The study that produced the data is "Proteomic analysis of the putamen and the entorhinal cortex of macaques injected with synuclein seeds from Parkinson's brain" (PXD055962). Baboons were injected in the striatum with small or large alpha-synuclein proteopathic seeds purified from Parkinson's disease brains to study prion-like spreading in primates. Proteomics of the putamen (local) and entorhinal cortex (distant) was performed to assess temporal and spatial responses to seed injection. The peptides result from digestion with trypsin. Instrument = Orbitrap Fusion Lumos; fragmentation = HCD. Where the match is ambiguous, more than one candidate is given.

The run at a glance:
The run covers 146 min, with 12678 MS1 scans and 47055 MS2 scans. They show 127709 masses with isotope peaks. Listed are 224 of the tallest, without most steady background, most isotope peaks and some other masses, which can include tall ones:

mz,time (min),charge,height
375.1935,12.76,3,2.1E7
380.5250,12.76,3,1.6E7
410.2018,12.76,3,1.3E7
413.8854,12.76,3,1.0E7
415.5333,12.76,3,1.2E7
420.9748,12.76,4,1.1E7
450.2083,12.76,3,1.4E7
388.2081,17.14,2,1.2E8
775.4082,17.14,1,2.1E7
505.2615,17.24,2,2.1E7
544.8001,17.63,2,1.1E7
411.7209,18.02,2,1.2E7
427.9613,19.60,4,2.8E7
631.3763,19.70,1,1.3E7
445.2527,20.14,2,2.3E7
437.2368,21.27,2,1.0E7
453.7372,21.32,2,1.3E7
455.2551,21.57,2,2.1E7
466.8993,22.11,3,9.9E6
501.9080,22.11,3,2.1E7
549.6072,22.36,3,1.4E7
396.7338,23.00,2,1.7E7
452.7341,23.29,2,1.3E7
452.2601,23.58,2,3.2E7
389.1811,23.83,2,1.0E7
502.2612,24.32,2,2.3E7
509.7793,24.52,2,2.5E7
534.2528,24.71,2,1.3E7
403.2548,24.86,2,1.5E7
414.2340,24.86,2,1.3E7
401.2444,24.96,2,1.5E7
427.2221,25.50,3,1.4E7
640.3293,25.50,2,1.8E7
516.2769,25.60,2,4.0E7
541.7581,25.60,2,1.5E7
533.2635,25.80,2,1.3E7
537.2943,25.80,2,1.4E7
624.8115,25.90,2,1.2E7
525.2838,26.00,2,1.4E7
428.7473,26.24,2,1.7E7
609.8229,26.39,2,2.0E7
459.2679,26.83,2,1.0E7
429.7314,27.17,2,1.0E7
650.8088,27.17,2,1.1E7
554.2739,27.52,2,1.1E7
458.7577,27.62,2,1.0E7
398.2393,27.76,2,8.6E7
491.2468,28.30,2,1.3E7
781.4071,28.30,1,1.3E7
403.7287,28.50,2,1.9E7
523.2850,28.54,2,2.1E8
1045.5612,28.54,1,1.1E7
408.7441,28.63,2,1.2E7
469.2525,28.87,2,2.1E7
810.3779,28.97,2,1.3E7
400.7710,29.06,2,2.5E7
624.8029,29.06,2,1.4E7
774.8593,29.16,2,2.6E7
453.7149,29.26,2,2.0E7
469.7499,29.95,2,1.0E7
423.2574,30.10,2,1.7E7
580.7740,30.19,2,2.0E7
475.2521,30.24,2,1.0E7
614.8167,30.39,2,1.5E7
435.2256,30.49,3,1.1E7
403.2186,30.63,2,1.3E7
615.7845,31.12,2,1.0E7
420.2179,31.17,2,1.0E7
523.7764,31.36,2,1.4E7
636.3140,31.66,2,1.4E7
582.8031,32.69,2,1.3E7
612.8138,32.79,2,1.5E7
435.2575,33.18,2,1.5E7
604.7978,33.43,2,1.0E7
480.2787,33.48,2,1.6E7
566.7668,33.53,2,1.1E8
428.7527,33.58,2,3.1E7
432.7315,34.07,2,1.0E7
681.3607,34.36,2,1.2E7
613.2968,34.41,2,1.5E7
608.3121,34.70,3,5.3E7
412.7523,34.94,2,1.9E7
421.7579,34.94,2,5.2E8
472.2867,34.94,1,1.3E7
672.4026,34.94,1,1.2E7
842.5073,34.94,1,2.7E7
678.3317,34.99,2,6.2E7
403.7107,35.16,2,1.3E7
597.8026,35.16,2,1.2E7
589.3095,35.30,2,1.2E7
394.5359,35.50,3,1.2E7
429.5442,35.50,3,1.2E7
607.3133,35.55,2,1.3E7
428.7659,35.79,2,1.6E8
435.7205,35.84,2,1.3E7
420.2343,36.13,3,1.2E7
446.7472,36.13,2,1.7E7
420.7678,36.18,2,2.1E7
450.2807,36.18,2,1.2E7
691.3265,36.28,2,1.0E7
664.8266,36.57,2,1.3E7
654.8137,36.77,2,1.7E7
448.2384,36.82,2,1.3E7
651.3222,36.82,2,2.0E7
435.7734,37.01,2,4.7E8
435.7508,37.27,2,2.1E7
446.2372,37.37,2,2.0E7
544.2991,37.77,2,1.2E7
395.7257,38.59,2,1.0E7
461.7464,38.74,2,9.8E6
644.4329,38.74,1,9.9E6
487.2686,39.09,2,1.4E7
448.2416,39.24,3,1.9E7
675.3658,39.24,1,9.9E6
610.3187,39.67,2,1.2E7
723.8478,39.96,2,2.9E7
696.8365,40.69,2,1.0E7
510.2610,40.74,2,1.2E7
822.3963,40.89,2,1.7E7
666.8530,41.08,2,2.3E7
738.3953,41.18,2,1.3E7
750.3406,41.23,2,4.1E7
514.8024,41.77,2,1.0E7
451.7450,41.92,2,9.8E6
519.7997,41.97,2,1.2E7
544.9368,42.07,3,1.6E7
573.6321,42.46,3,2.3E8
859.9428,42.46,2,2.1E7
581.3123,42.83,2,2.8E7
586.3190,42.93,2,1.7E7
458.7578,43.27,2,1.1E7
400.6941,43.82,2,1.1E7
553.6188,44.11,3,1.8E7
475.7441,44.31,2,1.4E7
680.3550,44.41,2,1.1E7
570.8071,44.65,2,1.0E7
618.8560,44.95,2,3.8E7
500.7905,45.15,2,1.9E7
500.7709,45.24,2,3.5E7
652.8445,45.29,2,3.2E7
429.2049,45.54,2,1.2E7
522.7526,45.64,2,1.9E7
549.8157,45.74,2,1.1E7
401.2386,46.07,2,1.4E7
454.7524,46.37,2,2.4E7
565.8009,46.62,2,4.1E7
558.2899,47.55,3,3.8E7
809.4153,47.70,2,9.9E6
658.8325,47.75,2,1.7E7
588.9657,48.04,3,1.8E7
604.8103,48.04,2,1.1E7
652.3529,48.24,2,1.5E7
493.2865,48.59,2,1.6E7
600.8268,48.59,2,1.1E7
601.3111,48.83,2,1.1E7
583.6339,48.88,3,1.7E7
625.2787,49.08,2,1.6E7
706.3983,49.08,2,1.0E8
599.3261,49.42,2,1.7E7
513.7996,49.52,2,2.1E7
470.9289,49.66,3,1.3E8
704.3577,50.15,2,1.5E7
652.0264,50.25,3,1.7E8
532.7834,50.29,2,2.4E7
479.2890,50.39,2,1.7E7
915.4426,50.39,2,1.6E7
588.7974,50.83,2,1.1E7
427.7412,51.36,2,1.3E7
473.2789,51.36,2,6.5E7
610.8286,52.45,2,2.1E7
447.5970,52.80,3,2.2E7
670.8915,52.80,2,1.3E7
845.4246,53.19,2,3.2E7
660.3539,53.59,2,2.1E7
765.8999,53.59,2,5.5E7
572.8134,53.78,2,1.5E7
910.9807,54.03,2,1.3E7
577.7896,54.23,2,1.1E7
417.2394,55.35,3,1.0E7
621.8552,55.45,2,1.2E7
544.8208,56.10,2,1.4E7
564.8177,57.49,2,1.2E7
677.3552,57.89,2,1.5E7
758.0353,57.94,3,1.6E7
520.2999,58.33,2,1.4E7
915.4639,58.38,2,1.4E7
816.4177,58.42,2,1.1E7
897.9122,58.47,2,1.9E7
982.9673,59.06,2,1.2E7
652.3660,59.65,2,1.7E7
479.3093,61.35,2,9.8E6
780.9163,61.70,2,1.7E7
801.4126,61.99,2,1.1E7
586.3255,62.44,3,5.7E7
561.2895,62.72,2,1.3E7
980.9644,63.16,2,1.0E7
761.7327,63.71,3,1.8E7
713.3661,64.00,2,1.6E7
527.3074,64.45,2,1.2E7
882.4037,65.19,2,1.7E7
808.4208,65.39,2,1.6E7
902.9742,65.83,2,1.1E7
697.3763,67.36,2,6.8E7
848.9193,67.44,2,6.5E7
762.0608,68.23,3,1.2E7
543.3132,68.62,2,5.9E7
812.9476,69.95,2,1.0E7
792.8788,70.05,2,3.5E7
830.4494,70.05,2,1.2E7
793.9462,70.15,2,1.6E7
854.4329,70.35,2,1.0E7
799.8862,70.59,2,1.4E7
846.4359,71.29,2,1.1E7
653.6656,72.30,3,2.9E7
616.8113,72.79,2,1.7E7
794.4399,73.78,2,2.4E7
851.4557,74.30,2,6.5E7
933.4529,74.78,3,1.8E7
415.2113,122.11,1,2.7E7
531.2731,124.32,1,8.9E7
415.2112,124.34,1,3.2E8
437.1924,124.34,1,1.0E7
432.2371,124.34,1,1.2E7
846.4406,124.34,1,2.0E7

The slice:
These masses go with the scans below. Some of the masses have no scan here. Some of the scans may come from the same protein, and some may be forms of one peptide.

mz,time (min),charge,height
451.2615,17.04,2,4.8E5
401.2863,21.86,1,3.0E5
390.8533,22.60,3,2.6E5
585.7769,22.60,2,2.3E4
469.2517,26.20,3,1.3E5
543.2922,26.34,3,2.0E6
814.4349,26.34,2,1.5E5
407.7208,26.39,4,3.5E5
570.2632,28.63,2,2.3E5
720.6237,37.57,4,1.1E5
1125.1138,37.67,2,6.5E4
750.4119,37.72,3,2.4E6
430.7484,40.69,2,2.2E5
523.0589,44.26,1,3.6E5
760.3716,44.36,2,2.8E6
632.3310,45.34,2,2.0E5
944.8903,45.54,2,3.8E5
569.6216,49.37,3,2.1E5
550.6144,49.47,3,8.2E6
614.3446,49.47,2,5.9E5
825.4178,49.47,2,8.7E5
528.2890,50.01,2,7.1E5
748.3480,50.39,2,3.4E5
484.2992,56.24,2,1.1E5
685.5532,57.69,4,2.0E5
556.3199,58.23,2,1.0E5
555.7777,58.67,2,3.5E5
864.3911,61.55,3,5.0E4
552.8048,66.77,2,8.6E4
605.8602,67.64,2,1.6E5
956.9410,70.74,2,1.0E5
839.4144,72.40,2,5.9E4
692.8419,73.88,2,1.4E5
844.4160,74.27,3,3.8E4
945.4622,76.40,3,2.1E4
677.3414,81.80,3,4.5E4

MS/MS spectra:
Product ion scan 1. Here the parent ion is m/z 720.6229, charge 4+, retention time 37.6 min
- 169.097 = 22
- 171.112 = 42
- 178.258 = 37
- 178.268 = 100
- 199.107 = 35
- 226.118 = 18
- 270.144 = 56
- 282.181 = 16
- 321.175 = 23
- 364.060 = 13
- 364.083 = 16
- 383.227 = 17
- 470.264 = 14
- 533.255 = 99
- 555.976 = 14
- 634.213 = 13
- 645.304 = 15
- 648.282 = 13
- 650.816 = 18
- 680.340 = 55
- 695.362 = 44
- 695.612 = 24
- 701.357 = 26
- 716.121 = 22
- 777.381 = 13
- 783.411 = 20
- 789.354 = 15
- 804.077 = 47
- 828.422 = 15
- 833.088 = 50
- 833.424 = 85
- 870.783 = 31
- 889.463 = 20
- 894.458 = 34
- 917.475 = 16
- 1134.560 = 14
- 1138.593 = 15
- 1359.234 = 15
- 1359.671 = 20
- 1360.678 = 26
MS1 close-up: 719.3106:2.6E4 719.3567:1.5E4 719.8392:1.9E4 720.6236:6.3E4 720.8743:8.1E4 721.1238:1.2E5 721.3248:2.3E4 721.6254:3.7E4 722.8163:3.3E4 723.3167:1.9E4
Fragment matches: y3 +SSK = 321.175; y5 +PD = 533.255; y6 +D = 648.282; y8 +LK = 889.463; y11 +SGT = 1134.560; y13 +PQ = 1359.671; y13 2+ = 680.340; y22 3+ = 804.077; y23 3+ +S = 833.088; y24 3+ +L = 870.783; y25 3+ +A = 894.458; y26 4+ +P = 695.362; b2 +TP = 199.107; b3 +A = 270.144; b4 +L = 383.227; b5 +S = 470.264; a2 = 171.112; p-H2O 4+ = 716.121; internal-PA = 169.097; internal-PQ = 226.118; internal-PAL = 282.181; y26 4+ isotope = 695.612; y23 3+ isotope = 833.424; y13 isotope = 1360.678
Suggested sequence: TPALSPQRPLTTQ[+0.9840]QPQSGTLKDPDSSK (0.30); else TPALSPQRPLTTQQ[+0.9840]PQSGTLKDPDSSK (0.30); else TPALSPQ[+0.9840]RPLTTQQPQSGTLKDPDSSK (0.25)
These differ only in where the modification sits.
Source protein: Synapsin-2 (SYN2, A0A096MUZ6, Papio anubis)

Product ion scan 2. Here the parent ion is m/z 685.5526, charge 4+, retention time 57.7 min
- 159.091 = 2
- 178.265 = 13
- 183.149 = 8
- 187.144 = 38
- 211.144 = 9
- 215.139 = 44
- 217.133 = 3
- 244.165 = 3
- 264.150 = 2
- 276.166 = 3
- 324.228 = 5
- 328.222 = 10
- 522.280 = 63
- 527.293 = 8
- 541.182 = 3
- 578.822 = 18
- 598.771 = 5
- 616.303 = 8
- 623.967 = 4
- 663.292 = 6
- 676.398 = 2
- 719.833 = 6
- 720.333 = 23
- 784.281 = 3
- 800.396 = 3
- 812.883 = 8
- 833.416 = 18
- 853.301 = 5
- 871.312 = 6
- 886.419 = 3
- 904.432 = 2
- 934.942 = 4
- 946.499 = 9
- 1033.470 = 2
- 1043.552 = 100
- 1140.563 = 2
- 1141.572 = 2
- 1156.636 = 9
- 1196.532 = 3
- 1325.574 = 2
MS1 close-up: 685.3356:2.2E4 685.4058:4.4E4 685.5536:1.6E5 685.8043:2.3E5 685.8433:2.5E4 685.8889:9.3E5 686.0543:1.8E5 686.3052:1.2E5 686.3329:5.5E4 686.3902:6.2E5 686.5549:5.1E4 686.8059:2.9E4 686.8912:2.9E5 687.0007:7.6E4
Fragment matches: y2 +TR = 276.166; y5 +PNE = 616.303; y7 +C[+57.0215]K = 904.432; y8 +E = 1033.470; y9 +Y = 1196.532; y9 2+ = 598.771; y10 +E = 1325.574; y10 2+ = 663.292; y11 2+ +I = 719.833; y13 2+ +SV = 812.883; y14 2+ +F = 886.419; y15 2+ +P = 934.942; b4 = 541.182; b6 +WG = 784.281; b7 +S = 871.312; b7-H2O = 853.301; immonium W = 159.091
Suggested sequence: DHC[+57.0215]QWGSPFSVIEYEC[+57.0215]KPNETR (0.99)
Source protein: CB1 cannabinoid receptor-interacting protein 1 (CNRIP1, A0A8I5NPT2, Papio anubis)
Looks chimeric with: TIIPLISQC[+57.0215]TPK, charge 2, m/z 685.89; its peaks: b2 = 215.139; y2 = 244.165; b3 = 328.222; y6 = 720.333; y7 = 833.416; y8 = 946.499; y9 = 1043.552; y10 = 1156.636

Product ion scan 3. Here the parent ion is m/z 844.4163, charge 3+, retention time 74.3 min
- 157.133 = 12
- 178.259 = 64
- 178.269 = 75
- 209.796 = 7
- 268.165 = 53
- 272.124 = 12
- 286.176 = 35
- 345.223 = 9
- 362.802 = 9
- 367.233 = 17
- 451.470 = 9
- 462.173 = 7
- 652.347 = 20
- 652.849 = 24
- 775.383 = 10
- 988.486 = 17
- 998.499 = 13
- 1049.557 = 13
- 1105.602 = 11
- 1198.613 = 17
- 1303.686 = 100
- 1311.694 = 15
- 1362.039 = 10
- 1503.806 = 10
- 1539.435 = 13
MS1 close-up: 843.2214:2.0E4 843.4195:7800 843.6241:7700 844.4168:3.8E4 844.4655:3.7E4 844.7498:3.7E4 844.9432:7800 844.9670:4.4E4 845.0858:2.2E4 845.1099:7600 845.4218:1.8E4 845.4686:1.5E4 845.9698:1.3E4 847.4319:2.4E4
Fragment matches: y3 +IGR = 345.223; y9 = 998.499; y11 +SL = 1198.613; y12 +I = 1311.694; y18 2+ = 988.486; b3 +DGV = 272.124
Suggested sequence: DGVANVSFEDSVISLSGDH[+57.0215]SIIGR (0.35); else DGVANVSFEDSVISLSGD[+57.0215]HSIIGR (0.05)
These differ only in where the modification sits.
Source protein: Superoxide dismutase [Cu-Zn] (SOD1, A0A096NQK0, Papio anubis), if the peptide is right

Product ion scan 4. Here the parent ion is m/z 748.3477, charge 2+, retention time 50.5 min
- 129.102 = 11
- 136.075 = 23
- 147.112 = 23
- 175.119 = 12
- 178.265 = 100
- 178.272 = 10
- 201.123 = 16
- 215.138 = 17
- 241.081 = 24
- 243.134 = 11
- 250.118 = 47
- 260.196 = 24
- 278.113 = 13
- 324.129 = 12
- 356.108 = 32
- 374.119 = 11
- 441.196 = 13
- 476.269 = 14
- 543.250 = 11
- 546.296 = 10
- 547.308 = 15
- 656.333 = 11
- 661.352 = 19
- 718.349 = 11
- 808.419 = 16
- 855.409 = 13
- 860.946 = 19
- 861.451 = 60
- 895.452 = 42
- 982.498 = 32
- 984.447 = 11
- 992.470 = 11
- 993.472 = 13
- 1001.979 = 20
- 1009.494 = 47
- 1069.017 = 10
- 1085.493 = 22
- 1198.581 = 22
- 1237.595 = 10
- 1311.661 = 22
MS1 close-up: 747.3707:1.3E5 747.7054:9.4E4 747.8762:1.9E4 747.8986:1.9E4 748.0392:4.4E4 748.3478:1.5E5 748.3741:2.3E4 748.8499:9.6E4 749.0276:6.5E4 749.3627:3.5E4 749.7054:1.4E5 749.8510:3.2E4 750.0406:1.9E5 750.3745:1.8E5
Fragment matches: y1 +K = 147.112; y2 +L = 260.196; y4 +TD = 476.269; y5 +A = 547.308; y6 +N = 661.352; y7 +F = 808.419; y8 +S = 895.452; y9 +N = 1009.494; y11 +DL = 1237.595; b3 +EED = 374.119; y1-H2O = 129.102; y9-NH3 = 992.470; b2-H2O = 241.081; b3-H2O = 356.108; y9-NH3 isotope = 993.472
Suggested sequence: EEDLNSFNATDLK (0.99)
Source protein: Leukotriene A(4) hydrolase (LTA4H, A0A8I5NWJ3, Papio anubis)

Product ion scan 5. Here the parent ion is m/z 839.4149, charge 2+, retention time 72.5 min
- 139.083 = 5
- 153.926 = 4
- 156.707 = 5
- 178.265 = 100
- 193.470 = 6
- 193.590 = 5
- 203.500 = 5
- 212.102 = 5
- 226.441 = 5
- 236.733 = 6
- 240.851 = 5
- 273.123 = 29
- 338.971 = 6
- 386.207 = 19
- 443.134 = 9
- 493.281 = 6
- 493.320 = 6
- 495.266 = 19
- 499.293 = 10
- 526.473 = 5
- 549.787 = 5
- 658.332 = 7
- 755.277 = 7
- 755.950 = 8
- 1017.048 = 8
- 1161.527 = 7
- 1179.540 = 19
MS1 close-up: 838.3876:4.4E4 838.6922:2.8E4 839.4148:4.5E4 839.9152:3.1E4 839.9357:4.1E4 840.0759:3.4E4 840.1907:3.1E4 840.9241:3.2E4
Fragment matches: y4 = 495.266; y5 +Y = 658.332; y9 = 1179.540; b2 +[+27.9949]-FP = 273.123; b3 +L = 386.207; b4 +I = 499.293; y9-H2O = 1161.527
Suggested sequence: [+27.9949]-FPLIEQTYYPNHK (0.35)
Source protein: Synapsin-2 (SYN2, A0A096MUZ6, Papio anubis), if the peptide is right

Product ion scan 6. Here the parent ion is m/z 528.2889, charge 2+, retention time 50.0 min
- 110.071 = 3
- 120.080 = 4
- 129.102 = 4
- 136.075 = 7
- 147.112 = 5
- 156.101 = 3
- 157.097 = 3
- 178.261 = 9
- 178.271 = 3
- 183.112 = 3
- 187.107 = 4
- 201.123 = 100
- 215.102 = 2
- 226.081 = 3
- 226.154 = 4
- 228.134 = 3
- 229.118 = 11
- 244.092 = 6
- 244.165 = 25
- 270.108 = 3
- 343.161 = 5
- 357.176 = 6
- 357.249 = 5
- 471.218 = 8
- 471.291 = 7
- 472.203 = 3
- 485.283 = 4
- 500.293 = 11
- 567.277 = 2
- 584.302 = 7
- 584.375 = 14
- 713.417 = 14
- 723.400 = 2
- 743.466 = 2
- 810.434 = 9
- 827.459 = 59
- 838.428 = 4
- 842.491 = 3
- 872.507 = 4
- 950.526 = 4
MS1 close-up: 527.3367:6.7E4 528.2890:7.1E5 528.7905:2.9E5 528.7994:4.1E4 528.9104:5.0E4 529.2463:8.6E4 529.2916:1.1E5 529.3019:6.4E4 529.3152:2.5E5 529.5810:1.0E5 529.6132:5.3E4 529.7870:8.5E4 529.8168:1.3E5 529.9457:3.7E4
Fragment matches: y1 +K = 147.112; y2 +P = 244.165; y3 +L = 357.249; y4 +N = 471.291; y5 +L = 584.375; y6 +E = 713.417; y7 +N = 827.459; b2 +DI = 229.118; b3 +N = 343.161; b4 +E = 472.203; y1-H2O = 129.102; y2-H2O = 226.154; y7-NH3 = 810.434; b5-H2O = 567.277; a2 = 201.123; internal-NE-H2O = 226.081; internal-IN = 228.134; internal-NE = 244.092; internal-INE = 357.176; internal-NELN = 471.218
Suggested sequence: DINELNLPK (0.99)
Source protein: NEDD8-conjugating enzyme UBC12 (UBE2M, A0A0A0MTX7, Papio anubis)

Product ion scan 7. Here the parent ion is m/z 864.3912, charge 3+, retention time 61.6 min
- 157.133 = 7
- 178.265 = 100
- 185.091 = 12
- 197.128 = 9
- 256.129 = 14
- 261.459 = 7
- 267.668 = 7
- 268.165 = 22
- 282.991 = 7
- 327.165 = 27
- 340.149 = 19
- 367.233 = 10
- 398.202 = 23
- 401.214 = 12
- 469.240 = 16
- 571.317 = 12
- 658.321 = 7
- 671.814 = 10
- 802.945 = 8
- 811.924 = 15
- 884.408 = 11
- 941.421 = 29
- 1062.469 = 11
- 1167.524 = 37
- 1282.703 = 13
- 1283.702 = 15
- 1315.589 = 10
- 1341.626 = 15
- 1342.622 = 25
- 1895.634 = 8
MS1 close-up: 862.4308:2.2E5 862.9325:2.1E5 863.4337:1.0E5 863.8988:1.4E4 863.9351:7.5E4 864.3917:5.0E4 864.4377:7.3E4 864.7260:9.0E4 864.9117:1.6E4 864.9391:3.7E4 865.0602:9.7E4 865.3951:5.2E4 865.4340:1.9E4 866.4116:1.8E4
Fragment matches: y3 +PER = 401.214; y8 = 884.408; y9 +G = 941.421; y11 +PE = 1167.524; b2 +[+42.0106]-AA = 185.091; b3 +A = 256.129; b4 +A = 327.165; b5 +A = 398.202; b6 +A = 469.240
Suggested sequence: [+42.0106]-AAAAAAGPSPGSGPGDFPEGPEGEAPER (0.90)
Source protein: Vacuolar protein sorting-associated protein 51 homolog (VPS51, A0A096N0J4, Papio anubis)

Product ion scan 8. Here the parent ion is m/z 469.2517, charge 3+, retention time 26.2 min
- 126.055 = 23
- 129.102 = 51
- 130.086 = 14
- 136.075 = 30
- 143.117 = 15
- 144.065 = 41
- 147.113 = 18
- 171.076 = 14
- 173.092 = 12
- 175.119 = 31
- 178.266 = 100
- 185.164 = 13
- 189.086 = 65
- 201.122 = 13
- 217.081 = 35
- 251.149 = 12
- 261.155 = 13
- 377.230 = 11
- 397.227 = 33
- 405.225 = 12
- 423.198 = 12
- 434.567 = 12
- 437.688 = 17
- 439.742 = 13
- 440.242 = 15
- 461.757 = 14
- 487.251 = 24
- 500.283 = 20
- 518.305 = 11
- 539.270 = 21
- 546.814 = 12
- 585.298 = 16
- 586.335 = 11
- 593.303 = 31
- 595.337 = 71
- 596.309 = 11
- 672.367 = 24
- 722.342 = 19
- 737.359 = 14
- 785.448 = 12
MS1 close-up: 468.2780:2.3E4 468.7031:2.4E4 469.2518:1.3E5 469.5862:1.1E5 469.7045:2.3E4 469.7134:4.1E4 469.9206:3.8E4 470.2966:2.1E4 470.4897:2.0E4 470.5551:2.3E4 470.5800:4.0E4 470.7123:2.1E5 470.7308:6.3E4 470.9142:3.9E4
Fragment matches: y1 +K = 147.113; y2 +N = 261.155; y4 +PE = 487.251; y6 +GK = 672.367; y7 +I = 785.448; y8 2+ +H = 461.757; y9 2+ +L = 518.305; y10 2+ +G = 546.814; y11 2+ +P = 595.337; y11 3+ = 397.227; b2 +DT = 217.081; y1-H2O = 129.102; y1-NH3 = 130.086; y11-H2O 2+ = 586.335; a2 = 189.086; internal-PGLH = 405.225
Suggested sequence: DTPGLHIGKPENK (0.99)
Source protein: Short/branched chain specific acyl-CoA dehydrogenase, mitochondrial (ACADSB, A0A096NU37, Papio anubis)

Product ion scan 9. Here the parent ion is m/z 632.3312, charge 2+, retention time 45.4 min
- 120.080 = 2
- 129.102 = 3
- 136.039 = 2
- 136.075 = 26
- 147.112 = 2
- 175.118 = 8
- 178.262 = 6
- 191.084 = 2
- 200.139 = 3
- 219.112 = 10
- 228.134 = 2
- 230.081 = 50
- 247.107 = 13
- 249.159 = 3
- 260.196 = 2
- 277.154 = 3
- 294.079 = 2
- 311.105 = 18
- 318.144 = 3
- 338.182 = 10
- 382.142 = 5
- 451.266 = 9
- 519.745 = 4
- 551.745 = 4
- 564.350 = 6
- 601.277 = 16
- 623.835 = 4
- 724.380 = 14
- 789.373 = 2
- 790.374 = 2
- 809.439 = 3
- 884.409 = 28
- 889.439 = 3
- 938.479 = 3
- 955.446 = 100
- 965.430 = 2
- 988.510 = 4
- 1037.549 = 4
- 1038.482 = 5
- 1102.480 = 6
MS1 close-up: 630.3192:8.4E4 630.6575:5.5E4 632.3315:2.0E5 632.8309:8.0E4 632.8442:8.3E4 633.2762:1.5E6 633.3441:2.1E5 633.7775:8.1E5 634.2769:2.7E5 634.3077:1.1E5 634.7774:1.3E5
Fragment matches: y1 +R = 175.118; y7 = 789.373; b2 +IY = 277.154; a2 = 249.159; immonium Y = 136.075
Suggested sequence: IYVVDVSSEPR (0.90)
Source protein: Methanethiol oxidase (SELENBP1, A0A096MWP7, Papio anubis)
Looks chimeric with: YM[+15.9949]AC[+57.0215]C[+57.0215]LLYR, charge 2, m/z 633.28; its peaks: b2 = 311.105; y2 = 338.182; b3 = 382.142; y3 = 451.266; y4 = 564.350; y5 = 724.380; y6 = 884.409; y7 = 955.446; y8 = 1102.480

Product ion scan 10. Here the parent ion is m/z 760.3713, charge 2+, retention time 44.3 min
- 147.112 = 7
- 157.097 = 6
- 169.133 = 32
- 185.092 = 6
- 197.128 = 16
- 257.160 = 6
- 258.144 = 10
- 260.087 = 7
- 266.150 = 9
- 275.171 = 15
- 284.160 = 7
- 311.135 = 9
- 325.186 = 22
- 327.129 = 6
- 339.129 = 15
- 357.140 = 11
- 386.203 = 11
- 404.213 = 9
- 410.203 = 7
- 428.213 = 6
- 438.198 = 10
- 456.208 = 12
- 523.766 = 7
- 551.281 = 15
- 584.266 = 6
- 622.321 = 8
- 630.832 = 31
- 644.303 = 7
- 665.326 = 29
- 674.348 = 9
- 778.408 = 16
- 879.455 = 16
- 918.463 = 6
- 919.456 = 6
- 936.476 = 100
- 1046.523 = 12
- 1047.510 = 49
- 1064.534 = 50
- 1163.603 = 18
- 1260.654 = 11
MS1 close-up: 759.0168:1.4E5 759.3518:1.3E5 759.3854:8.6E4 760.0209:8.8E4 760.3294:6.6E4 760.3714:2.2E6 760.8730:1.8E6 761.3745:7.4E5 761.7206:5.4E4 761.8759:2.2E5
Fragment matches: y1 +K = 147.112; y2 +Q = 275.171; y3 +E = 404.213; y4 +F = 551.281; y5 +N = 665.326; y6 +I = 778.408; y7 +T = 879.455; y8 +G = 936.476; y9 +Q = 1064.534; y10 +V = 1163.603; y11 +P = 1260.654; y11 2+ = 630.832; y12 2+ +S = 674.348; b3 +GDS = 260.087; b4 +P = 357.140; b5 +V = 456.208; b6 +Q = 584.266; y2-H2O = 257.160; y2-NH3 = 258.144; y3-H2O = 386.203; y8-H2O = 918.463; y8-NH3 = 919.456; y9-H2O = 1046.523; y9-NH3 = 1047.510; y9-H2O 2+ = 523.766; y11-NH3 2+ = 622.321; b4-H2O = 339.129; b5-H2O = 438.198; a5 = 428.213; internal-SP-CO = 157.097; internal-PV-CO = 169.133; internal-SP = 185.092; internal-PV = 197.128; internal-SPV-H2O = 266.150; internal-SPV = 284.160; internal-PVQ = 325.186
Suggested sequence: GDSPVQGTINFEQK (0.99)
Source protein: Superoxide dismutase [Cu-Zn] (SOD1, A0A096NQK0, Papio anubis)

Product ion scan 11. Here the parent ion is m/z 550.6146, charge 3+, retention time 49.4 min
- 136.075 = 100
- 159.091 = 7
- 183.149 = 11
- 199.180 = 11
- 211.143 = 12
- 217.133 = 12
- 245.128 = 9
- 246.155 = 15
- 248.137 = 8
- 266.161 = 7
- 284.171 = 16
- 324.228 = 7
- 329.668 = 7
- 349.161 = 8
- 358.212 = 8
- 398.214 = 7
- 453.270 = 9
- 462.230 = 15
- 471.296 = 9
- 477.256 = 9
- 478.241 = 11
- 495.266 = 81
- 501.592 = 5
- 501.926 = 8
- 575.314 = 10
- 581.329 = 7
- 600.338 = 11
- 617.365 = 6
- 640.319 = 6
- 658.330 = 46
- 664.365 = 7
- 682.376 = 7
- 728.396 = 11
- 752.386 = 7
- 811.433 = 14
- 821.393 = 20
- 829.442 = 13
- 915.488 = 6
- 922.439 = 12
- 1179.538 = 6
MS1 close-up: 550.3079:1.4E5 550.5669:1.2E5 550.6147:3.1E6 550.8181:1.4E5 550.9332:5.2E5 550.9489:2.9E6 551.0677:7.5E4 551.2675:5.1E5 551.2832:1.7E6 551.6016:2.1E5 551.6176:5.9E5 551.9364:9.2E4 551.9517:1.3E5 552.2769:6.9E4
Fragment matches: y2 +HK = 284.171; y3 +N = 398.214; y4 +P = 495.266; y4 2+ = 248.137; y5 +Y = 658.330; y5 2+ = 329.668; y6 +Y = 821.393; y7 +T = 922.439; y9 +EQ = 1179.538; y12 3+ +PLI = 501.592; b2 +FP = 245.128; b3 +L = 358.212; b4 +I = 471.296; b5 +E = 600.338; b6 +Q = 728.396; b7 +T = 829.442; y2-H2O = 266.161; y4-H2O = 477.256; y4-NH3 = 478.241; b7-H2O = 811.433; a2 = 217.133; internal-PL-CO = 183.149; internal-PL = 211.143; internal-PLI = 324.228; internal-PNH = 349.161; internal-PLIE = 453.270; internal-PLIEQ = 581.329; internal-PLIEQT = 682.376; immonium Y = 136.075; y12 3+ isotope = 501.926
Suggested sequence: FPLIEQTYYPNHK (0.98)
Source protein: Synapsin-2 (SYN2, A0A096MUZ6, Papio anubis)

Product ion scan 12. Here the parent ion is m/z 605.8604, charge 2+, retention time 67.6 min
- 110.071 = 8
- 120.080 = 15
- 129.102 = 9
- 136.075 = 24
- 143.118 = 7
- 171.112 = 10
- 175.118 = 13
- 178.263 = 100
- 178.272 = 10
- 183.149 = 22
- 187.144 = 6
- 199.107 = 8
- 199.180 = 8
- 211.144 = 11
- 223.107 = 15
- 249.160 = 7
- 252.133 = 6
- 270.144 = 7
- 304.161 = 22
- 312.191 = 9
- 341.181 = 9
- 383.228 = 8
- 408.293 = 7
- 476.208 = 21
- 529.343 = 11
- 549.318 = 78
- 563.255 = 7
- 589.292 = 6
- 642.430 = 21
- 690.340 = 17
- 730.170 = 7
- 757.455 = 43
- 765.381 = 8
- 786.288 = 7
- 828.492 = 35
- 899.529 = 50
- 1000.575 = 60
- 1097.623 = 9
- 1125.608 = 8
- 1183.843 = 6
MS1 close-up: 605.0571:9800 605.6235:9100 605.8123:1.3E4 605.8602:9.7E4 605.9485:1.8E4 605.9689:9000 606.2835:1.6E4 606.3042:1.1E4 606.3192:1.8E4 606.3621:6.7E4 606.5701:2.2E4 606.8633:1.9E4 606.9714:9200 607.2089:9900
Fragment matches: y1 +R = 175.118; y4 +LQI = 529.343; y5 +L = 642.430; y6 +D = 757.455; y7 +A = 828.492; y8 +A = 899.529; y9 +T = 1000.575; y10 +P = 1097.623; y10 2+ = 549.318; b2 +LP = 211.144; b3 +T = 312.191; b4 +A = 383.228; a2 = 183.149; internal-PT-CO = 171.112; internal-PT = 199.107; internal-PTA-H2O = 252.133; internal-PTA = 270.144; internal-PTAA = 341.181
Suggested sequence: LPTAADLLQIR (0.99)
Source protein: Phospholipid-transporting ATPase (ATP9A, A0A096NNM9, Papio anubis)

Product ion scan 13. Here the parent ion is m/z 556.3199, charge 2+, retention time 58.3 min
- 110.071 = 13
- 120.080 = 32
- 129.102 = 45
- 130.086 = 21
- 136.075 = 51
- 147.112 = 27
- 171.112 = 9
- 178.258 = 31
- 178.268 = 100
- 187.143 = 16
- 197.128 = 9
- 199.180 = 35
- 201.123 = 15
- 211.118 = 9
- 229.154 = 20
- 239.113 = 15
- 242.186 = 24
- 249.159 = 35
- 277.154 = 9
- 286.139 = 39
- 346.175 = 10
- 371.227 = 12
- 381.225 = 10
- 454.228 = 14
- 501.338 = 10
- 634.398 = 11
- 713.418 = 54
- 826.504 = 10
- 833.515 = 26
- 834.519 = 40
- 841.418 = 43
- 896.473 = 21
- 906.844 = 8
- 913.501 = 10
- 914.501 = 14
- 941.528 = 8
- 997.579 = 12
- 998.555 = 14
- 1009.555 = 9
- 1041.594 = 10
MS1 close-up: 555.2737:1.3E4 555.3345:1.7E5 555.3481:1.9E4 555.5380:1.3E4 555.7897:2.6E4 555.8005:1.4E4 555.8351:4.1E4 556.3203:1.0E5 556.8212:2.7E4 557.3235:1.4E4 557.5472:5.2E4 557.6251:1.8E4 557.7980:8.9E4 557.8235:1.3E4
Fragment matches: y1 +K = 147.112; y4 +IQI = 501.338; y6 +PD = 713.418; y7 +L = 826.504; y8 +D = 941.528; y9 +G = 998.555; b2 +LG = 171.112; b3 +D = 286.139; y1-H2O = 129.102; y1-NH3 = 130.086; y2-H2O = 242.186; y3-NH3 = 371.227; internal-PDIQ = 454.228
Suggested sequence: LGDLPDIQIK (0.99)
Source protein: DNA-dependent protein kinase catalytic subunit (PRKDC, A0A096NQQ5, Papio anubis)

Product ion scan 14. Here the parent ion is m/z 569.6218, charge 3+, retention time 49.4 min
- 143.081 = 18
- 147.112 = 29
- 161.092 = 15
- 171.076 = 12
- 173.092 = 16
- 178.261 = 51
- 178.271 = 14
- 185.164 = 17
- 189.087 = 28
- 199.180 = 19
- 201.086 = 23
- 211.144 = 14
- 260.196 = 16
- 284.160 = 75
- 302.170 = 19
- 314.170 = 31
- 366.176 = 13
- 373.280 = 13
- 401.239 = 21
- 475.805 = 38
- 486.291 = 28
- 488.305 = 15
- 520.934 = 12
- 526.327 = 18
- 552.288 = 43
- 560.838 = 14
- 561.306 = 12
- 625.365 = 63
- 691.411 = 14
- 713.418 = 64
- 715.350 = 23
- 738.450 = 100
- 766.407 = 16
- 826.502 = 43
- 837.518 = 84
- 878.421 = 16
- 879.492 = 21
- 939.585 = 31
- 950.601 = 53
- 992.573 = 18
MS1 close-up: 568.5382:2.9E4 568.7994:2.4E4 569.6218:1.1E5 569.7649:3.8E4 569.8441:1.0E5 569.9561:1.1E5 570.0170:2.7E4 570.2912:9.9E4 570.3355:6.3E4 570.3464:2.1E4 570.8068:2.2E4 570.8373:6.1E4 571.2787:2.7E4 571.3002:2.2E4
Fragment matches: y1 +K = 147.112; y4 +PNH[+57.0215] = 552.288; y5 +Y = 715.350; y6 +Y = 878.421
Suggested sequence: FPLIEQTYYPNH[+57.0215]K (0.35)
Source protein: Synapsin-2 (SYN2, A0A096MUZ6, Papio anubis), if the peptide is right

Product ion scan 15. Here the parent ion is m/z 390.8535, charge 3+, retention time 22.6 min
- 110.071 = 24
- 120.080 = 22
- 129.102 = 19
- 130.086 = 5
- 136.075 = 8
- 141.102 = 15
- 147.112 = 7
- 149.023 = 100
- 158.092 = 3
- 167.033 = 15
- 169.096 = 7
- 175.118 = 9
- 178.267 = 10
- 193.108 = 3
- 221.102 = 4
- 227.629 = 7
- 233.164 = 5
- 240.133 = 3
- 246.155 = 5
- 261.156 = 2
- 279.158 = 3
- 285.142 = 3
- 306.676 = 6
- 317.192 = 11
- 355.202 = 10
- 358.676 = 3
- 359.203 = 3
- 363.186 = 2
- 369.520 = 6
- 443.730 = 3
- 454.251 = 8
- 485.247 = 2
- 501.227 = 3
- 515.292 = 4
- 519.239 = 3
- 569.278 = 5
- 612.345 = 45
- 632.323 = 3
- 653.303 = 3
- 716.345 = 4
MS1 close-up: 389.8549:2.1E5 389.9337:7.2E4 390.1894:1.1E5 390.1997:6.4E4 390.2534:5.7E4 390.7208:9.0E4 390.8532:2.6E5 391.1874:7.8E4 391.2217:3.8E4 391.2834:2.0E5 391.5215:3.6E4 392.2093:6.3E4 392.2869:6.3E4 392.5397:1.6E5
Fragment matches: y1 +R = 175.118; y2 +A = 246.155; y3 +A = 317.192; y4 +H = 454.251; y4 2+ = 227.629; y5 +D = 569.278; y5 2+ = 285.142; y6 +F = 716.345; y6 2+ = 358.676; y8 2+ +GL = 443.730; y1-NH3 = 158.092; b2-CH4SO = 221.102; b6-CH4SO = 653.303; p-CH4SO 3+ = 369.520; immonium H = 110.071; immonium F = 120.080
Suggested sequence: HM[+15.9949]GLFDHAAR (0.99)
Source protein: Isocitrate dehydrogenase [NAD] subunit, mitochondrial (IDH3A, A0A2I3N7H1, Papio anubis)

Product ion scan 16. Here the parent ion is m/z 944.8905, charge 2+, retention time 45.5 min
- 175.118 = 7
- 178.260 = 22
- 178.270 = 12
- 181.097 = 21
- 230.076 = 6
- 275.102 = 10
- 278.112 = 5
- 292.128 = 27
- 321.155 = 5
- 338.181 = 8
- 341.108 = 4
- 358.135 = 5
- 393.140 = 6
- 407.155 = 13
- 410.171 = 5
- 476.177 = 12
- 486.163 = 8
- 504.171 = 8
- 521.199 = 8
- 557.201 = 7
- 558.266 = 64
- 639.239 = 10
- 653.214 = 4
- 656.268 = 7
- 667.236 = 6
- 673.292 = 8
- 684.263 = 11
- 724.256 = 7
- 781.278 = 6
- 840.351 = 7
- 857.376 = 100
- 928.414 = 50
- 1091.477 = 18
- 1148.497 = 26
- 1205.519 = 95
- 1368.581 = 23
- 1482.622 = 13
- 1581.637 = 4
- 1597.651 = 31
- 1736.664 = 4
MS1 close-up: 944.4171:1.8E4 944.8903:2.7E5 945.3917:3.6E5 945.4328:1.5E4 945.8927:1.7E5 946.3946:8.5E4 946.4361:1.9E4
Fragment matches: y1 +R = 175.118; y2 +Y = 338.181; y4 +GY = 558.266; y5 +D = 673.292; y7 +PS = 857.376; y8 +A = 928.414; y9 +Y = 1091.477; y10 +G = 1148.497; y11 +G = 1205.519; y12 +Y = 1368.581; y13 +N = 1482.622; y14 +D = 1597.651; b2 +YQ = 292.128; b3 +D = 407.155; b4 +N = 521.199; b5 +Y = 684.263; y2-NH3 = 321.155; y5-NH3 = 656.268; y7-NH3 = 840.351; b2-NH3 = 275.102; b4-NH3 = 504.171; b5-NH3 = 667.236; b6-NH3 = 724.256; b7-NH3 = 781.278; internal-DN = 230.076; internal-NY = 278.112; internal-QDN = 358.135; internal-DNY = 393.140
Suggested sequence: YQDNYGGYAPSDGYYR (0.99)
Source protein: Synaptic vesicle glycoprotein 2B (SV2B, A0A8I5NDE7, Papio anubis)

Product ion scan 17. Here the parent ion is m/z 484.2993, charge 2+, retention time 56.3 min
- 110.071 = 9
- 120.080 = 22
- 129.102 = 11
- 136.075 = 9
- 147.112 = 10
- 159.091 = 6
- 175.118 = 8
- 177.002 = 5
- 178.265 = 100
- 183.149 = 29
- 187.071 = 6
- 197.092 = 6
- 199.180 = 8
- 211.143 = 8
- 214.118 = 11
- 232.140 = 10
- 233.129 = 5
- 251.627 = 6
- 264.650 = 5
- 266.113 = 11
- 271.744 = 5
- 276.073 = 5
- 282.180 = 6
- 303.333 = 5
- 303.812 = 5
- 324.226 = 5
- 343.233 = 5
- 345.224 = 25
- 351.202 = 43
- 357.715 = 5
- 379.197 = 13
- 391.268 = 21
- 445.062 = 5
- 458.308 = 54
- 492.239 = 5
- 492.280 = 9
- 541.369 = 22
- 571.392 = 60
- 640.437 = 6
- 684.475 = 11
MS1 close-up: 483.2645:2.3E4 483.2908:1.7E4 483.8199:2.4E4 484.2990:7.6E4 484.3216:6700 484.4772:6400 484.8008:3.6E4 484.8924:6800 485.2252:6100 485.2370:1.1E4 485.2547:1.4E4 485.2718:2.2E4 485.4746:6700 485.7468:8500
Fragment matches: y1 +R = 175.118; y2 +G = 232.140; y3 +L = 345.224; y4 +I = 458.308; y5 +L = 571.392; y6 +I = 684.475; y7 2+ +P = 391.268; b2 +EG = 187.071; b3-H2O = 266.113; b4-H2O = 379.197; b5-H2O = 492.280; internal-PIL = 324.226
Suggested sequence: EGPILILGR (0.99)
Source protein: Peptidylglycine alpha-amidating monooxygenase (PAM, A0A096N581, Papio anubis)

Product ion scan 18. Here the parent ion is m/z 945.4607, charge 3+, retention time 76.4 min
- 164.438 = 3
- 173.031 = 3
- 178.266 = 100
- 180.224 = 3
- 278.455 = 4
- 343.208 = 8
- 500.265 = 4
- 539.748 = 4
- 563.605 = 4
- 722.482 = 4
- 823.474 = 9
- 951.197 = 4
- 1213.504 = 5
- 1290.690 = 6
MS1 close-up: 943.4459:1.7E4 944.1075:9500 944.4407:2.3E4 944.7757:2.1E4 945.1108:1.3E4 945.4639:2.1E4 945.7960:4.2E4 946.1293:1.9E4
Fragment matches: y3 +PAR = 343.208; y8 = 823.474; y12 = 1290.690
Suggested sequence: SVTDYDFAPFLNSSPQQNPAAQIPAR (0.60)
Source protein: Unconventional myosin-VI (MYO6, A0A2I3N6S0, Papio anubis), if the peptide is right

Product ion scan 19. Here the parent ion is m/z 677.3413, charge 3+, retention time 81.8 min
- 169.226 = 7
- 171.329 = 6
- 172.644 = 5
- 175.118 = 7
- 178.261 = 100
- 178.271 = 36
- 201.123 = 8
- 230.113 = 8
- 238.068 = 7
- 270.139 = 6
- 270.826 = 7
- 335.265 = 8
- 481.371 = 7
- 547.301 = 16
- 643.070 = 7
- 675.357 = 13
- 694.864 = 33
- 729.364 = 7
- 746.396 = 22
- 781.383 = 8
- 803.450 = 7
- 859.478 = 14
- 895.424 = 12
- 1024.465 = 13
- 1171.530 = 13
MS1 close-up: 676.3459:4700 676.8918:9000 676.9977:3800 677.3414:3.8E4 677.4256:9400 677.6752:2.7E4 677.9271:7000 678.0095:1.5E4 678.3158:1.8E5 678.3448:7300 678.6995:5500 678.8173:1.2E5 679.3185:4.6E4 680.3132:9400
Fragment matches: y1 +R = 175.118; y4 +MLQ = 547.301; y5 +Q = 675.357; y6 +A = 746.396; y7 +L = 859.478; b7 = 781.383; b8 +N = 895.424; b9 +E = 1024.465; b10 +F = 1171.530; y6-NH3 = 729.364; a2 = 201.123
Suggested sequence: DLSSHQLNEFLAQMLQR (0.99)
Source protein: Leukotriene A(4) hydrolase (LTA4H, A0A8I5NWJ3, Papio anubis)

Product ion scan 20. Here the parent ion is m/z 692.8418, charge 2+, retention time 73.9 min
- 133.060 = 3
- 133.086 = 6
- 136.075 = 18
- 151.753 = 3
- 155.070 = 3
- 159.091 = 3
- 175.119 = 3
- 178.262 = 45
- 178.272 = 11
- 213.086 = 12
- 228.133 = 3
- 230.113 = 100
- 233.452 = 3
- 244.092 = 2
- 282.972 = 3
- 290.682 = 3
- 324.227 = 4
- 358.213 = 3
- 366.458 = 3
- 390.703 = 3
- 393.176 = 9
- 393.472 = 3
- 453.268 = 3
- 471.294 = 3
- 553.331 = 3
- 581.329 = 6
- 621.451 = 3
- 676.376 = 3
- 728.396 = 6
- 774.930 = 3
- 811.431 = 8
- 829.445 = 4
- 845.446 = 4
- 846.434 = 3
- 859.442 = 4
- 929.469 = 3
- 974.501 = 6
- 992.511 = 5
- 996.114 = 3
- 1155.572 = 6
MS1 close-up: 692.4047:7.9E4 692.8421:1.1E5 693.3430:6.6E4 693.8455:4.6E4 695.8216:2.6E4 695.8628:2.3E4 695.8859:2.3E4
Compared with scan 11, the neutral mass is about 265.15 Da lighter. Recurring here: scan 11's b3, b4, b6 and b7. Moved by the same mass: that scan's y3 to 133.060 (y1 here), y4 to 230.113 (y2 here), y5 to 393.176 (y3 here).
Fragment matches: y1 +N = 133.060; y2 +P = 230.113; y3 +Y = 393.176; b3 +FPL = 358.213; b4 +I = 471.294; b6 +EQ = 728.396; b7 +T = 829.445; b8 +Y = 992.511; b9 +Y = 1155.572; y2-NH3 = 213.086; b7-H2O = 811.431; b8-H2O = 974.501; internal-PLI = 324.227; internal-PLIE = 453.268; internal-PLIEQ = 581.329; immonium Y = 136.075
Suggested sequence: FPLIEQTYYPN (0.99)
Source protein: Synapsin-2 (SYN2, A0A096MUZ6, Papio anubis)

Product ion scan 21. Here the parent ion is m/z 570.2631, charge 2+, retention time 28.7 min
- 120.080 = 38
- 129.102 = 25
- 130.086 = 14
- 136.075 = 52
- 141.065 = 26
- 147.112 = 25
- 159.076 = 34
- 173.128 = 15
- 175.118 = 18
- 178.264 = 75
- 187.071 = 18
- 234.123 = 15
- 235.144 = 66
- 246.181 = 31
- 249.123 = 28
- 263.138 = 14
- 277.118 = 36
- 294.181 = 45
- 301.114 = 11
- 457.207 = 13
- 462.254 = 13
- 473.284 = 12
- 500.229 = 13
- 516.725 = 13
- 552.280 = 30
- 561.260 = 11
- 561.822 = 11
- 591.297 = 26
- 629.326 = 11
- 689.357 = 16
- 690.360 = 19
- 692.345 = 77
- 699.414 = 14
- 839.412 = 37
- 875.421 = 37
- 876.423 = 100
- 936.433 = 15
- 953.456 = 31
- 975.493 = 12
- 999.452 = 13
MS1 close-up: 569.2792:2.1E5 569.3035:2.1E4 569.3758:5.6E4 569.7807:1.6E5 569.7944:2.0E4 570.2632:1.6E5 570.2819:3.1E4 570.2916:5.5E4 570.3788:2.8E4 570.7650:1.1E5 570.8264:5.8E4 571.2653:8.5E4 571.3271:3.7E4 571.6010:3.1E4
Fragment matches: y1 +K = 147.112; y2 +V = 246.181; y4 +TD = 462.254; y5 +E = 591.297; y6 +T = 692.345; y7 +F = 839.412; y8 +N = 953.456; b2 +GE = 187.071; b3 +N = 301.114; y1-H2O = 129.102; y1-NH3 = 130.086; y8-NH3 = 936.433; a2 = 159.076; p-H2O 2+ = 561.260; immonium F = 120.080
Suggested sequence: GENFTETDVK (0.99)
Source protein: Major prion protein (PRNP, A0A096MLU4, Papio anubis)

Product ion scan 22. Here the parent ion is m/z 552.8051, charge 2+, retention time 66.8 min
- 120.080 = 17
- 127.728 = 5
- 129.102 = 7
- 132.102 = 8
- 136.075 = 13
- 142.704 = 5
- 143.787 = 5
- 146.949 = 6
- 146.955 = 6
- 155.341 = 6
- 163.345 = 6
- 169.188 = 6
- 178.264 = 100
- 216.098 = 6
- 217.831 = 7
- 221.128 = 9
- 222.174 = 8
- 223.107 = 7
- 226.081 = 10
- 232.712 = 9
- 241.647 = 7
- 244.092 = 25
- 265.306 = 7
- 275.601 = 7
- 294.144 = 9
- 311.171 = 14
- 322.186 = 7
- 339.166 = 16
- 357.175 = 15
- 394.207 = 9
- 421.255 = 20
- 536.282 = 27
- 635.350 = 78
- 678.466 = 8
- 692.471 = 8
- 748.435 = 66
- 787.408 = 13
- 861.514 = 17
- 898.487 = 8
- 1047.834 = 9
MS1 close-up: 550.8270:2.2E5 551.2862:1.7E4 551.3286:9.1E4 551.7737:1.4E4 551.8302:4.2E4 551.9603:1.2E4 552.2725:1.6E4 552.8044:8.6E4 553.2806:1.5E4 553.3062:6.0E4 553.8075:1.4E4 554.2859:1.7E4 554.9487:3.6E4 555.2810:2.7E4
Fragment matches: y2 +FR = 322.186; y3 +V = 421.255; y4 +D = 536.282; y5 +V = 635.350; y6 +I = 748.435; y7 +I = 861.514; b2 +EN = 244.092; b3 +I = 357.175; b2-H2O = 226.081; b3-H2O = 339.166; a2 = 216.098; immonium F = 120.080
Suggested sequence: ENIIVDVFR (0.99)
Source protein: Transmembrane protein 126A (TMEM126A, A0A096N341, Papio anubis)

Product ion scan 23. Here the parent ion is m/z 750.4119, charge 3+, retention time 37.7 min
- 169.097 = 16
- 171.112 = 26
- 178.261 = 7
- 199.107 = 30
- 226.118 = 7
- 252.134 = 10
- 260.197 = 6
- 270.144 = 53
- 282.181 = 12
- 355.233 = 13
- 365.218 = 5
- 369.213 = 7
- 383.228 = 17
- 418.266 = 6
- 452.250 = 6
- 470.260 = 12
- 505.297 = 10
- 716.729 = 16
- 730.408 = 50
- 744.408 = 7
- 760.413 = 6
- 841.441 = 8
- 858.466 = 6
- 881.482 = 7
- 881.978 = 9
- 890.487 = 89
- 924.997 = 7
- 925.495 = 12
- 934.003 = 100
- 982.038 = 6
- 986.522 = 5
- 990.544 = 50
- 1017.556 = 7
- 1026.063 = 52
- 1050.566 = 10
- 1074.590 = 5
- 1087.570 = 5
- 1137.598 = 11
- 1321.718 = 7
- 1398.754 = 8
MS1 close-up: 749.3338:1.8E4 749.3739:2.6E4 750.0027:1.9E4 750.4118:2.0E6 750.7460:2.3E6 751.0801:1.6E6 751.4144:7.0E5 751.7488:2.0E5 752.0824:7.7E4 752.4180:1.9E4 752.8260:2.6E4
Fragment matches: y2 +LK = 260.197; y4 +GT = 418.266; y5 +S = 505.297; y7 +PQ = 730.408; y8 +Q = 858.466; y9 +Q = 986.522; y10 +T = 1087.570; y13 +PLT = 1398.754; y16 2+ +PQR = 890.487; y17 2+ +S = 934.003; y18 2+ +L = 990.544; y19 2+ +A = 1026.063; y20 2+ +P = 1074.590; y20 3+ = 716.729; b2 +TP = 199.107; b3 +A = 270.144; b4 +L = 383.228; b5 +S = 470.260; b14 2+ = 760.413; y8-NH3 = 841.441; y16-H2O 2+ = 881.482; y16-NH3 2+ = 881.978; y17-H2O 2+ = 924.997; y17-NH3 2+ = 925.495; y18-NH3 2+ = 982.038; y19-NH3 2+ = 1017.556; b3-H2O = 252.134; b4-H2O = 365.218; b5-H2O = 452.250; a2 = 171.112; a4 = 355.233; p-H2O 3+ = 744.408; internal-PA = 169.097; internal-PQ = 226.118; internal-PAL = 282.181; internal-PALS = 369.213
Suggested sequence: TPALSPQRPLTTQQPQSGTLK (0.99)
Source protein: Synapsin-2 (SYN2, A0A096MUZ6, Papio anubis)

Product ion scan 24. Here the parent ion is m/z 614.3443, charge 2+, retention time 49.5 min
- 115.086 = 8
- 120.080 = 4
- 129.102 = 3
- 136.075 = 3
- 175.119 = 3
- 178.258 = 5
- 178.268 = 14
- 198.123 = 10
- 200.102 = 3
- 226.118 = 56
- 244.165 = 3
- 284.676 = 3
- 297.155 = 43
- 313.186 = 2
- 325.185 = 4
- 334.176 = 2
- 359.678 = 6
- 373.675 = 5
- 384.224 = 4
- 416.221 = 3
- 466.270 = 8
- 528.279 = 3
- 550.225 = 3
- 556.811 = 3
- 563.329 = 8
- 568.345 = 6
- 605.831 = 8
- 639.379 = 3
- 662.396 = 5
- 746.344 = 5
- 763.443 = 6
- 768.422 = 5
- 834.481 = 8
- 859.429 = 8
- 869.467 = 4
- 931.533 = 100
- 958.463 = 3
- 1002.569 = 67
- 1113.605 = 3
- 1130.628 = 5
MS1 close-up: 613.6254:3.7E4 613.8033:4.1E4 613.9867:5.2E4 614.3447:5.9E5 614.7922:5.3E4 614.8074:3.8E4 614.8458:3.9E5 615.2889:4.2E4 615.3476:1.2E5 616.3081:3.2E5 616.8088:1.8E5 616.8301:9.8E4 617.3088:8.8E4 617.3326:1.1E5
Fragment matches: none
Suggested sequence: none found

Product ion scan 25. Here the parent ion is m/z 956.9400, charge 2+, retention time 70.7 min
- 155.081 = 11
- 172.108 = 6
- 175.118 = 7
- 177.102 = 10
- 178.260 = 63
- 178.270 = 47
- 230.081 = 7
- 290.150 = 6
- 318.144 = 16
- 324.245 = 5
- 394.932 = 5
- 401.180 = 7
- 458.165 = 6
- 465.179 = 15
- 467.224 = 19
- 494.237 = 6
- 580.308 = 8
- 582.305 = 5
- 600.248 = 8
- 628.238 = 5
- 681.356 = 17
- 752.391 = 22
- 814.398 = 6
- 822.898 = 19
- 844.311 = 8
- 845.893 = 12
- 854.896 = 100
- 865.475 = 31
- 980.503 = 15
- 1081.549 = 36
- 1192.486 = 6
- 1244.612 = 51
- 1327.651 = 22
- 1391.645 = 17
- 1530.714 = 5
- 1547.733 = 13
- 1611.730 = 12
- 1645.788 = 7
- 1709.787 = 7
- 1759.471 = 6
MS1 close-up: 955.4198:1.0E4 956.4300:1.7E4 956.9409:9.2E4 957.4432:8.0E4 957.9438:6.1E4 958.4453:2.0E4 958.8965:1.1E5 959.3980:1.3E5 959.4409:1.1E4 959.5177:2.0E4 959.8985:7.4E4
Fragment matches: y1 +R = 175.118; y3 +YE = 467.224; y4 +I = 580.308; y5 +T = 681.356; y6 +A = 752.391; y7 +L = 865.475; y8 +D = 980.503; y9 +T = 1081.549; y10 +Y = 1244.612; y11 +M[+15.9949] = 1391.645; y13 +GY = 1611.730; y14 2+ +P = 854.896; y11-CH4SO = 1327.651; y13-CH4SO = 1547.733; y14-CH4SO 2+ = 822.898; y14-H2O 2+ = 845.893; a2 = 177.102; internal-PG = 155.081; internal-PGY = 318.144; internal-PGYM[+15.9949] = 465.179; internal-PGYM[+15.9949]Y = 628.238
Suggested sequence: GFPGYM[+15.9949]YTDLATIYER (0.99)
Source protein: V-type proton ATPase subunit B, brain isoform (ATP6V1B2, A0A096MY74, Papio anubis)

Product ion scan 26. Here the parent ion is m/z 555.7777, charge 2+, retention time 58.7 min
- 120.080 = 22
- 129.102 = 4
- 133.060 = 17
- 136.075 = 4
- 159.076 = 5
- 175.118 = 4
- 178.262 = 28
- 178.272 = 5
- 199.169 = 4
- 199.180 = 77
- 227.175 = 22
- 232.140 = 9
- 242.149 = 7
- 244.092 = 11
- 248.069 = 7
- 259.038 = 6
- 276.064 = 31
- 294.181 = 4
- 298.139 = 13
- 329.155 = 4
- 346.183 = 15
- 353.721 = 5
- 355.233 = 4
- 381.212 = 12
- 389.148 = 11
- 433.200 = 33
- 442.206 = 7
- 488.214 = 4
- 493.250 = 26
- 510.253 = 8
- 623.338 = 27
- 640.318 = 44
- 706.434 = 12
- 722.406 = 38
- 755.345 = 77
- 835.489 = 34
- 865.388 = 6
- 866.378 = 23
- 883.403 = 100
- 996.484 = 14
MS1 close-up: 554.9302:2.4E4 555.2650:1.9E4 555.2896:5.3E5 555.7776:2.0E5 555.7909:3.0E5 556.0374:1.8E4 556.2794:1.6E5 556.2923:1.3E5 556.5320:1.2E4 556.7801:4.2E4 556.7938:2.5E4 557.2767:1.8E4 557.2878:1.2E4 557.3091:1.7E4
Fragment matches: y2 +FK = 294.181; y3 +S = 381.212; y4 +Q[+0.9840] = 510.253; y5 +L = 623.338; y6 +V = 722.406; y7 +L = 835.489; b2 +DC[+57.0215] = 276.064; b3 +L = 389.148; b4 +V = 488.214; y1-H2O = 129.102; a2 = 248.069; immonium F = 120.080
Suggested sequence: DC[+57.0215]LVLQ[+0.9840]SFK (0.99)
Source protein: Phosphatidylinositol-4-phosphate 5-kinase type 1 alpha (PIP5K1A, A9X197, Papio anubis)

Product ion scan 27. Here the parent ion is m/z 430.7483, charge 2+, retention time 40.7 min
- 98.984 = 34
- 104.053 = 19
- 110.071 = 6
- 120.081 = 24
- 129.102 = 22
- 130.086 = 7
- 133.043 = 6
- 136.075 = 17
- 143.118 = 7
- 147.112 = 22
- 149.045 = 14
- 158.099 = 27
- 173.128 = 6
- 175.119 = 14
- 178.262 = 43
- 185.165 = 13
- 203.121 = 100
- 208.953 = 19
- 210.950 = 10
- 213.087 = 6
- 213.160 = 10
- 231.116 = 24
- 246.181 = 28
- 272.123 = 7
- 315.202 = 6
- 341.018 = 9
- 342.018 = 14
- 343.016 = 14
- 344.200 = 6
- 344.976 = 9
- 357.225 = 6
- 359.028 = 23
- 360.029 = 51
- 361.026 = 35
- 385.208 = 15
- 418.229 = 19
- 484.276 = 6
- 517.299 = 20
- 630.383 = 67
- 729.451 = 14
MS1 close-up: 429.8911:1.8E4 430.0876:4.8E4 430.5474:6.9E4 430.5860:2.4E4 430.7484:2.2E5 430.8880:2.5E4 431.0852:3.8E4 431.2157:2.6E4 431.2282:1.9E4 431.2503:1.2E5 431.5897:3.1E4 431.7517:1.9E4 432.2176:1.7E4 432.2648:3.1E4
Fragment matches: y1 +K = 147.112; y2 +V = 246.181; y4 +GD = 418.229; y5 +V = 517.299; y6 +L = 630.383; y7 +V = 729.451; b2 +MV = 231.116; b3 +L = 344.200; y1-H2O = 129.102; y1-NH3 = 130.086; a2 = 203.121; internal-VL-CO = 185.165; internal-VL = 213.160; internal-VGD = 272.123; internal-LVGD = 385.208; immonium M = 104.053
Suggested sequence: MVLVGDVK (0.99)
Source protein: Ribose-phosphate pyrophosphokinase 1 (A0A096N9P3, Papio anubis)

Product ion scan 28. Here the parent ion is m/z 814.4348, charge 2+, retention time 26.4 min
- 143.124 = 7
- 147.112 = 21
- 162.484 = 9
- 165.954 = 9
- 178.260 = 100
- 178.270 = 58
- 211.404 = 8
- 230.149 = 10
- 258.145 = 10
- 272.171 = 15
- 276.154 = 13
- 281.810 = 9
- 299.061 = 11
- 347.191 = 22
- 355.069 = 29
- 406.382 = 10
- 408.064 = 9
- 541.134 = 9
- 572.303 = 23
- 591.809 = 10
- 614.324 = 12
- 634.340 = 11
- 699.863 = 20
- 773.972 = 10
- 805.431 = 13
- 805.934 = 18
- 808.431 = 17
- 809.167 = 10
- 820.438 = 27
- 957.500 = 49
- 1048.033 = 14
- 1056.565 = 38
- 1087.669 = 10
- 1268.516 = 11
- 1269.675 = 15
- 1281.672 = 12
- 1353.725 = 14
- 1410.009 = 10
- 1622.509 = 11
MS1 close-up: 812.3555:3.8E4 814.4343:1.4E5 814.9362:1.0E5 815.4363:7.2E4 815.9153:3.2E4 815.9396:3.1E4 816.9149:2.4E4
Fragment matches: y1 +K = 147.112; y2 +E = 276.154; y3 +A = 347.191; y6 +TSV = 634.340; y8 +SV = 820.438; y9 +H = 957.500; y10 +V = 1056.565; y12 +NV = 1269.675; y13 2+ +E = 699.863; b2 +TK = 230.149; b5 +ENV = 572.303; b7 +VH = 808.431; b11 2+ = 591.809; b12 +V = 1281.672; y2-H2O = 258.145; p-H2O 2+ = 805.431; p-H2O 2+ isotope = 805.934
Suggested sequence: TKENVVHSVTSVAEK (0.99)
Source protein: Gamma-synuclein (A0A096P4D2, Papio anubis)

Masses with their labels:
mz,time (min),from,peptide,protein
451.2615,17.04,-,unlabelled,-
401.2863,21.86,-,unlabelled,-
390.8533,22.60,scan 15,HM[+15.9949]GLFDHAAR,IDH3A
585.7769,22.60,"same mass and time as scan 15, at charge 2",HM[+15.9949]GLFDHAAR,IDH3A
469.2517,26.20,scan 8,DTPGLHIGKPENK,ACADSB
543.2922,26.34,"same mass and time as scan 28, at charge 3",TKENVVHSVTSVAEK,Gamma-synuclein (A0A096P4D2)
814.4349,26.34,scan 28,TKENVVHSVTSVAEK,Gamma-synuclein (A0A096P4D2)
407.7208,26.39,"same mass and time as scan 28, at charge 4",TKENVVHSVTSVAEK,Gamma-synuclein (A0A096P4D2)
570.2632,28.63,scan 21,GENFTETDVK,PRNP
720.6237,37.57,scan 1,TPALSPQRPLTTQ[+0.9840]QPQSGTLKDPDSSK (site uncertain),SYN2
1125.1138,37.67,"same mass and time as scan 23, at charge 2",TPALSPQRPLTTQQPQSGTLK,SYN2
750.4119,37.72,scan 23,TPALSPQRPLTTQQPQSGTLK,SYN2
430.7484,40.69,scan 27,MVLVGDVK,Ribose-phosphate pyrophosphokinase 1 (A0A096N9P3)
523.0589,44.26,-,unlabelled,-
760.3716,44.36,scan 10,GDSPVQGTINFEQK,SOD1
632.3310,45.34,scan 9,IYVVDVSSEPR,SELENBP1
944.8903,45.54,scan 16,YQDNYGGYAPSDGYYR,SV2B
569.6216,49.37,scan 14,FPLIEQTYYPNH[+57.0215]K (only a guess),"SYN2, if the peptide is right"
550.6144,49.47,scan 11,FPLIEQTYYPNHK,SYN2
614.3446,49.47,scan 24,unlabelled,-
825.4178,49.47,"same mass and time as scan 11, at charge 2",FPLIEQTYYPNHK,SYN2
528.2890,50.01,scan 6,DINELNLPK,UBE2M
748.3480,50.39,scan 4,EEDLNSFNATDLK,LTA4H
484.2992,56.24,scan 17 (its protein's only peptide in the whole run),EGPILILGR,PAM (rests on one peptide)
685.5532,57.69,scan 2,DHC[+57.0215]QWGSPFSVIEYEC[+57.0215]KPNETR,CNRIP1
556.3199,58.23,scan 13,LGDLPDIQIK,PRKDC
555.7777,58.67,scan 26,DC[+57.0215]LVLQ[+0.9840]SFK,PIP5K1A
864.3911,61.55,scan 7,[+42.0106]-AAAAAAGPSPGSGPGDFPEGPEGEAPER,VPS51
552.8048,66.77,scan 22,ENIIVDVFR,TMEM126A
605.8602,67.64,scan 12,LPTAADLLQIR,ATP9A
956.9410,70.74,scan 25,GFPGYM[+15.9949]YTDLATIYER,ATP6V1B2
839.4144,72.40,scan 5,[+27.9949]-FPLIEQTYYPNHK (only a guess),"SYN2, if the peptide is right"
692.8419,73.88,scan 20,FPLIEQTYYPN,SYN2
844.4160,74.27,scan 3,DGVANVSFEDSVISLSGDH[+57.0215]SIIGR (only a guess),"SOD1, if the peptide is right"
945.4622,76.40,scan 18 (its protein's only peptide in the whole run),SVTDYDFAPFLNSSPQQNPAAQIPAR (uncertain),"MYO6, if the peptide is right (rests on one peptide)"
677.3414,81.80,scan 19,DLSSHQLNEFLAQMLQR,LTA4H

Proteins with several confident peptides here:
- Scans 1, 11, 20 and 23: 4 peptides of Synapsin-2 (SYN2, A0A096MUZ6, Papio anubis). These scans cover residues 246-258 and 423-449 of its 584 residues. Scans 5 and 14 may belong here too.
- Scans 4 and 19: 2 peptides of Leukotriene A(4) hydrolase (LTA4H, A0A8I5NWJ3, Papio anubis). These scans cover residues 481-510 of its 611 residues.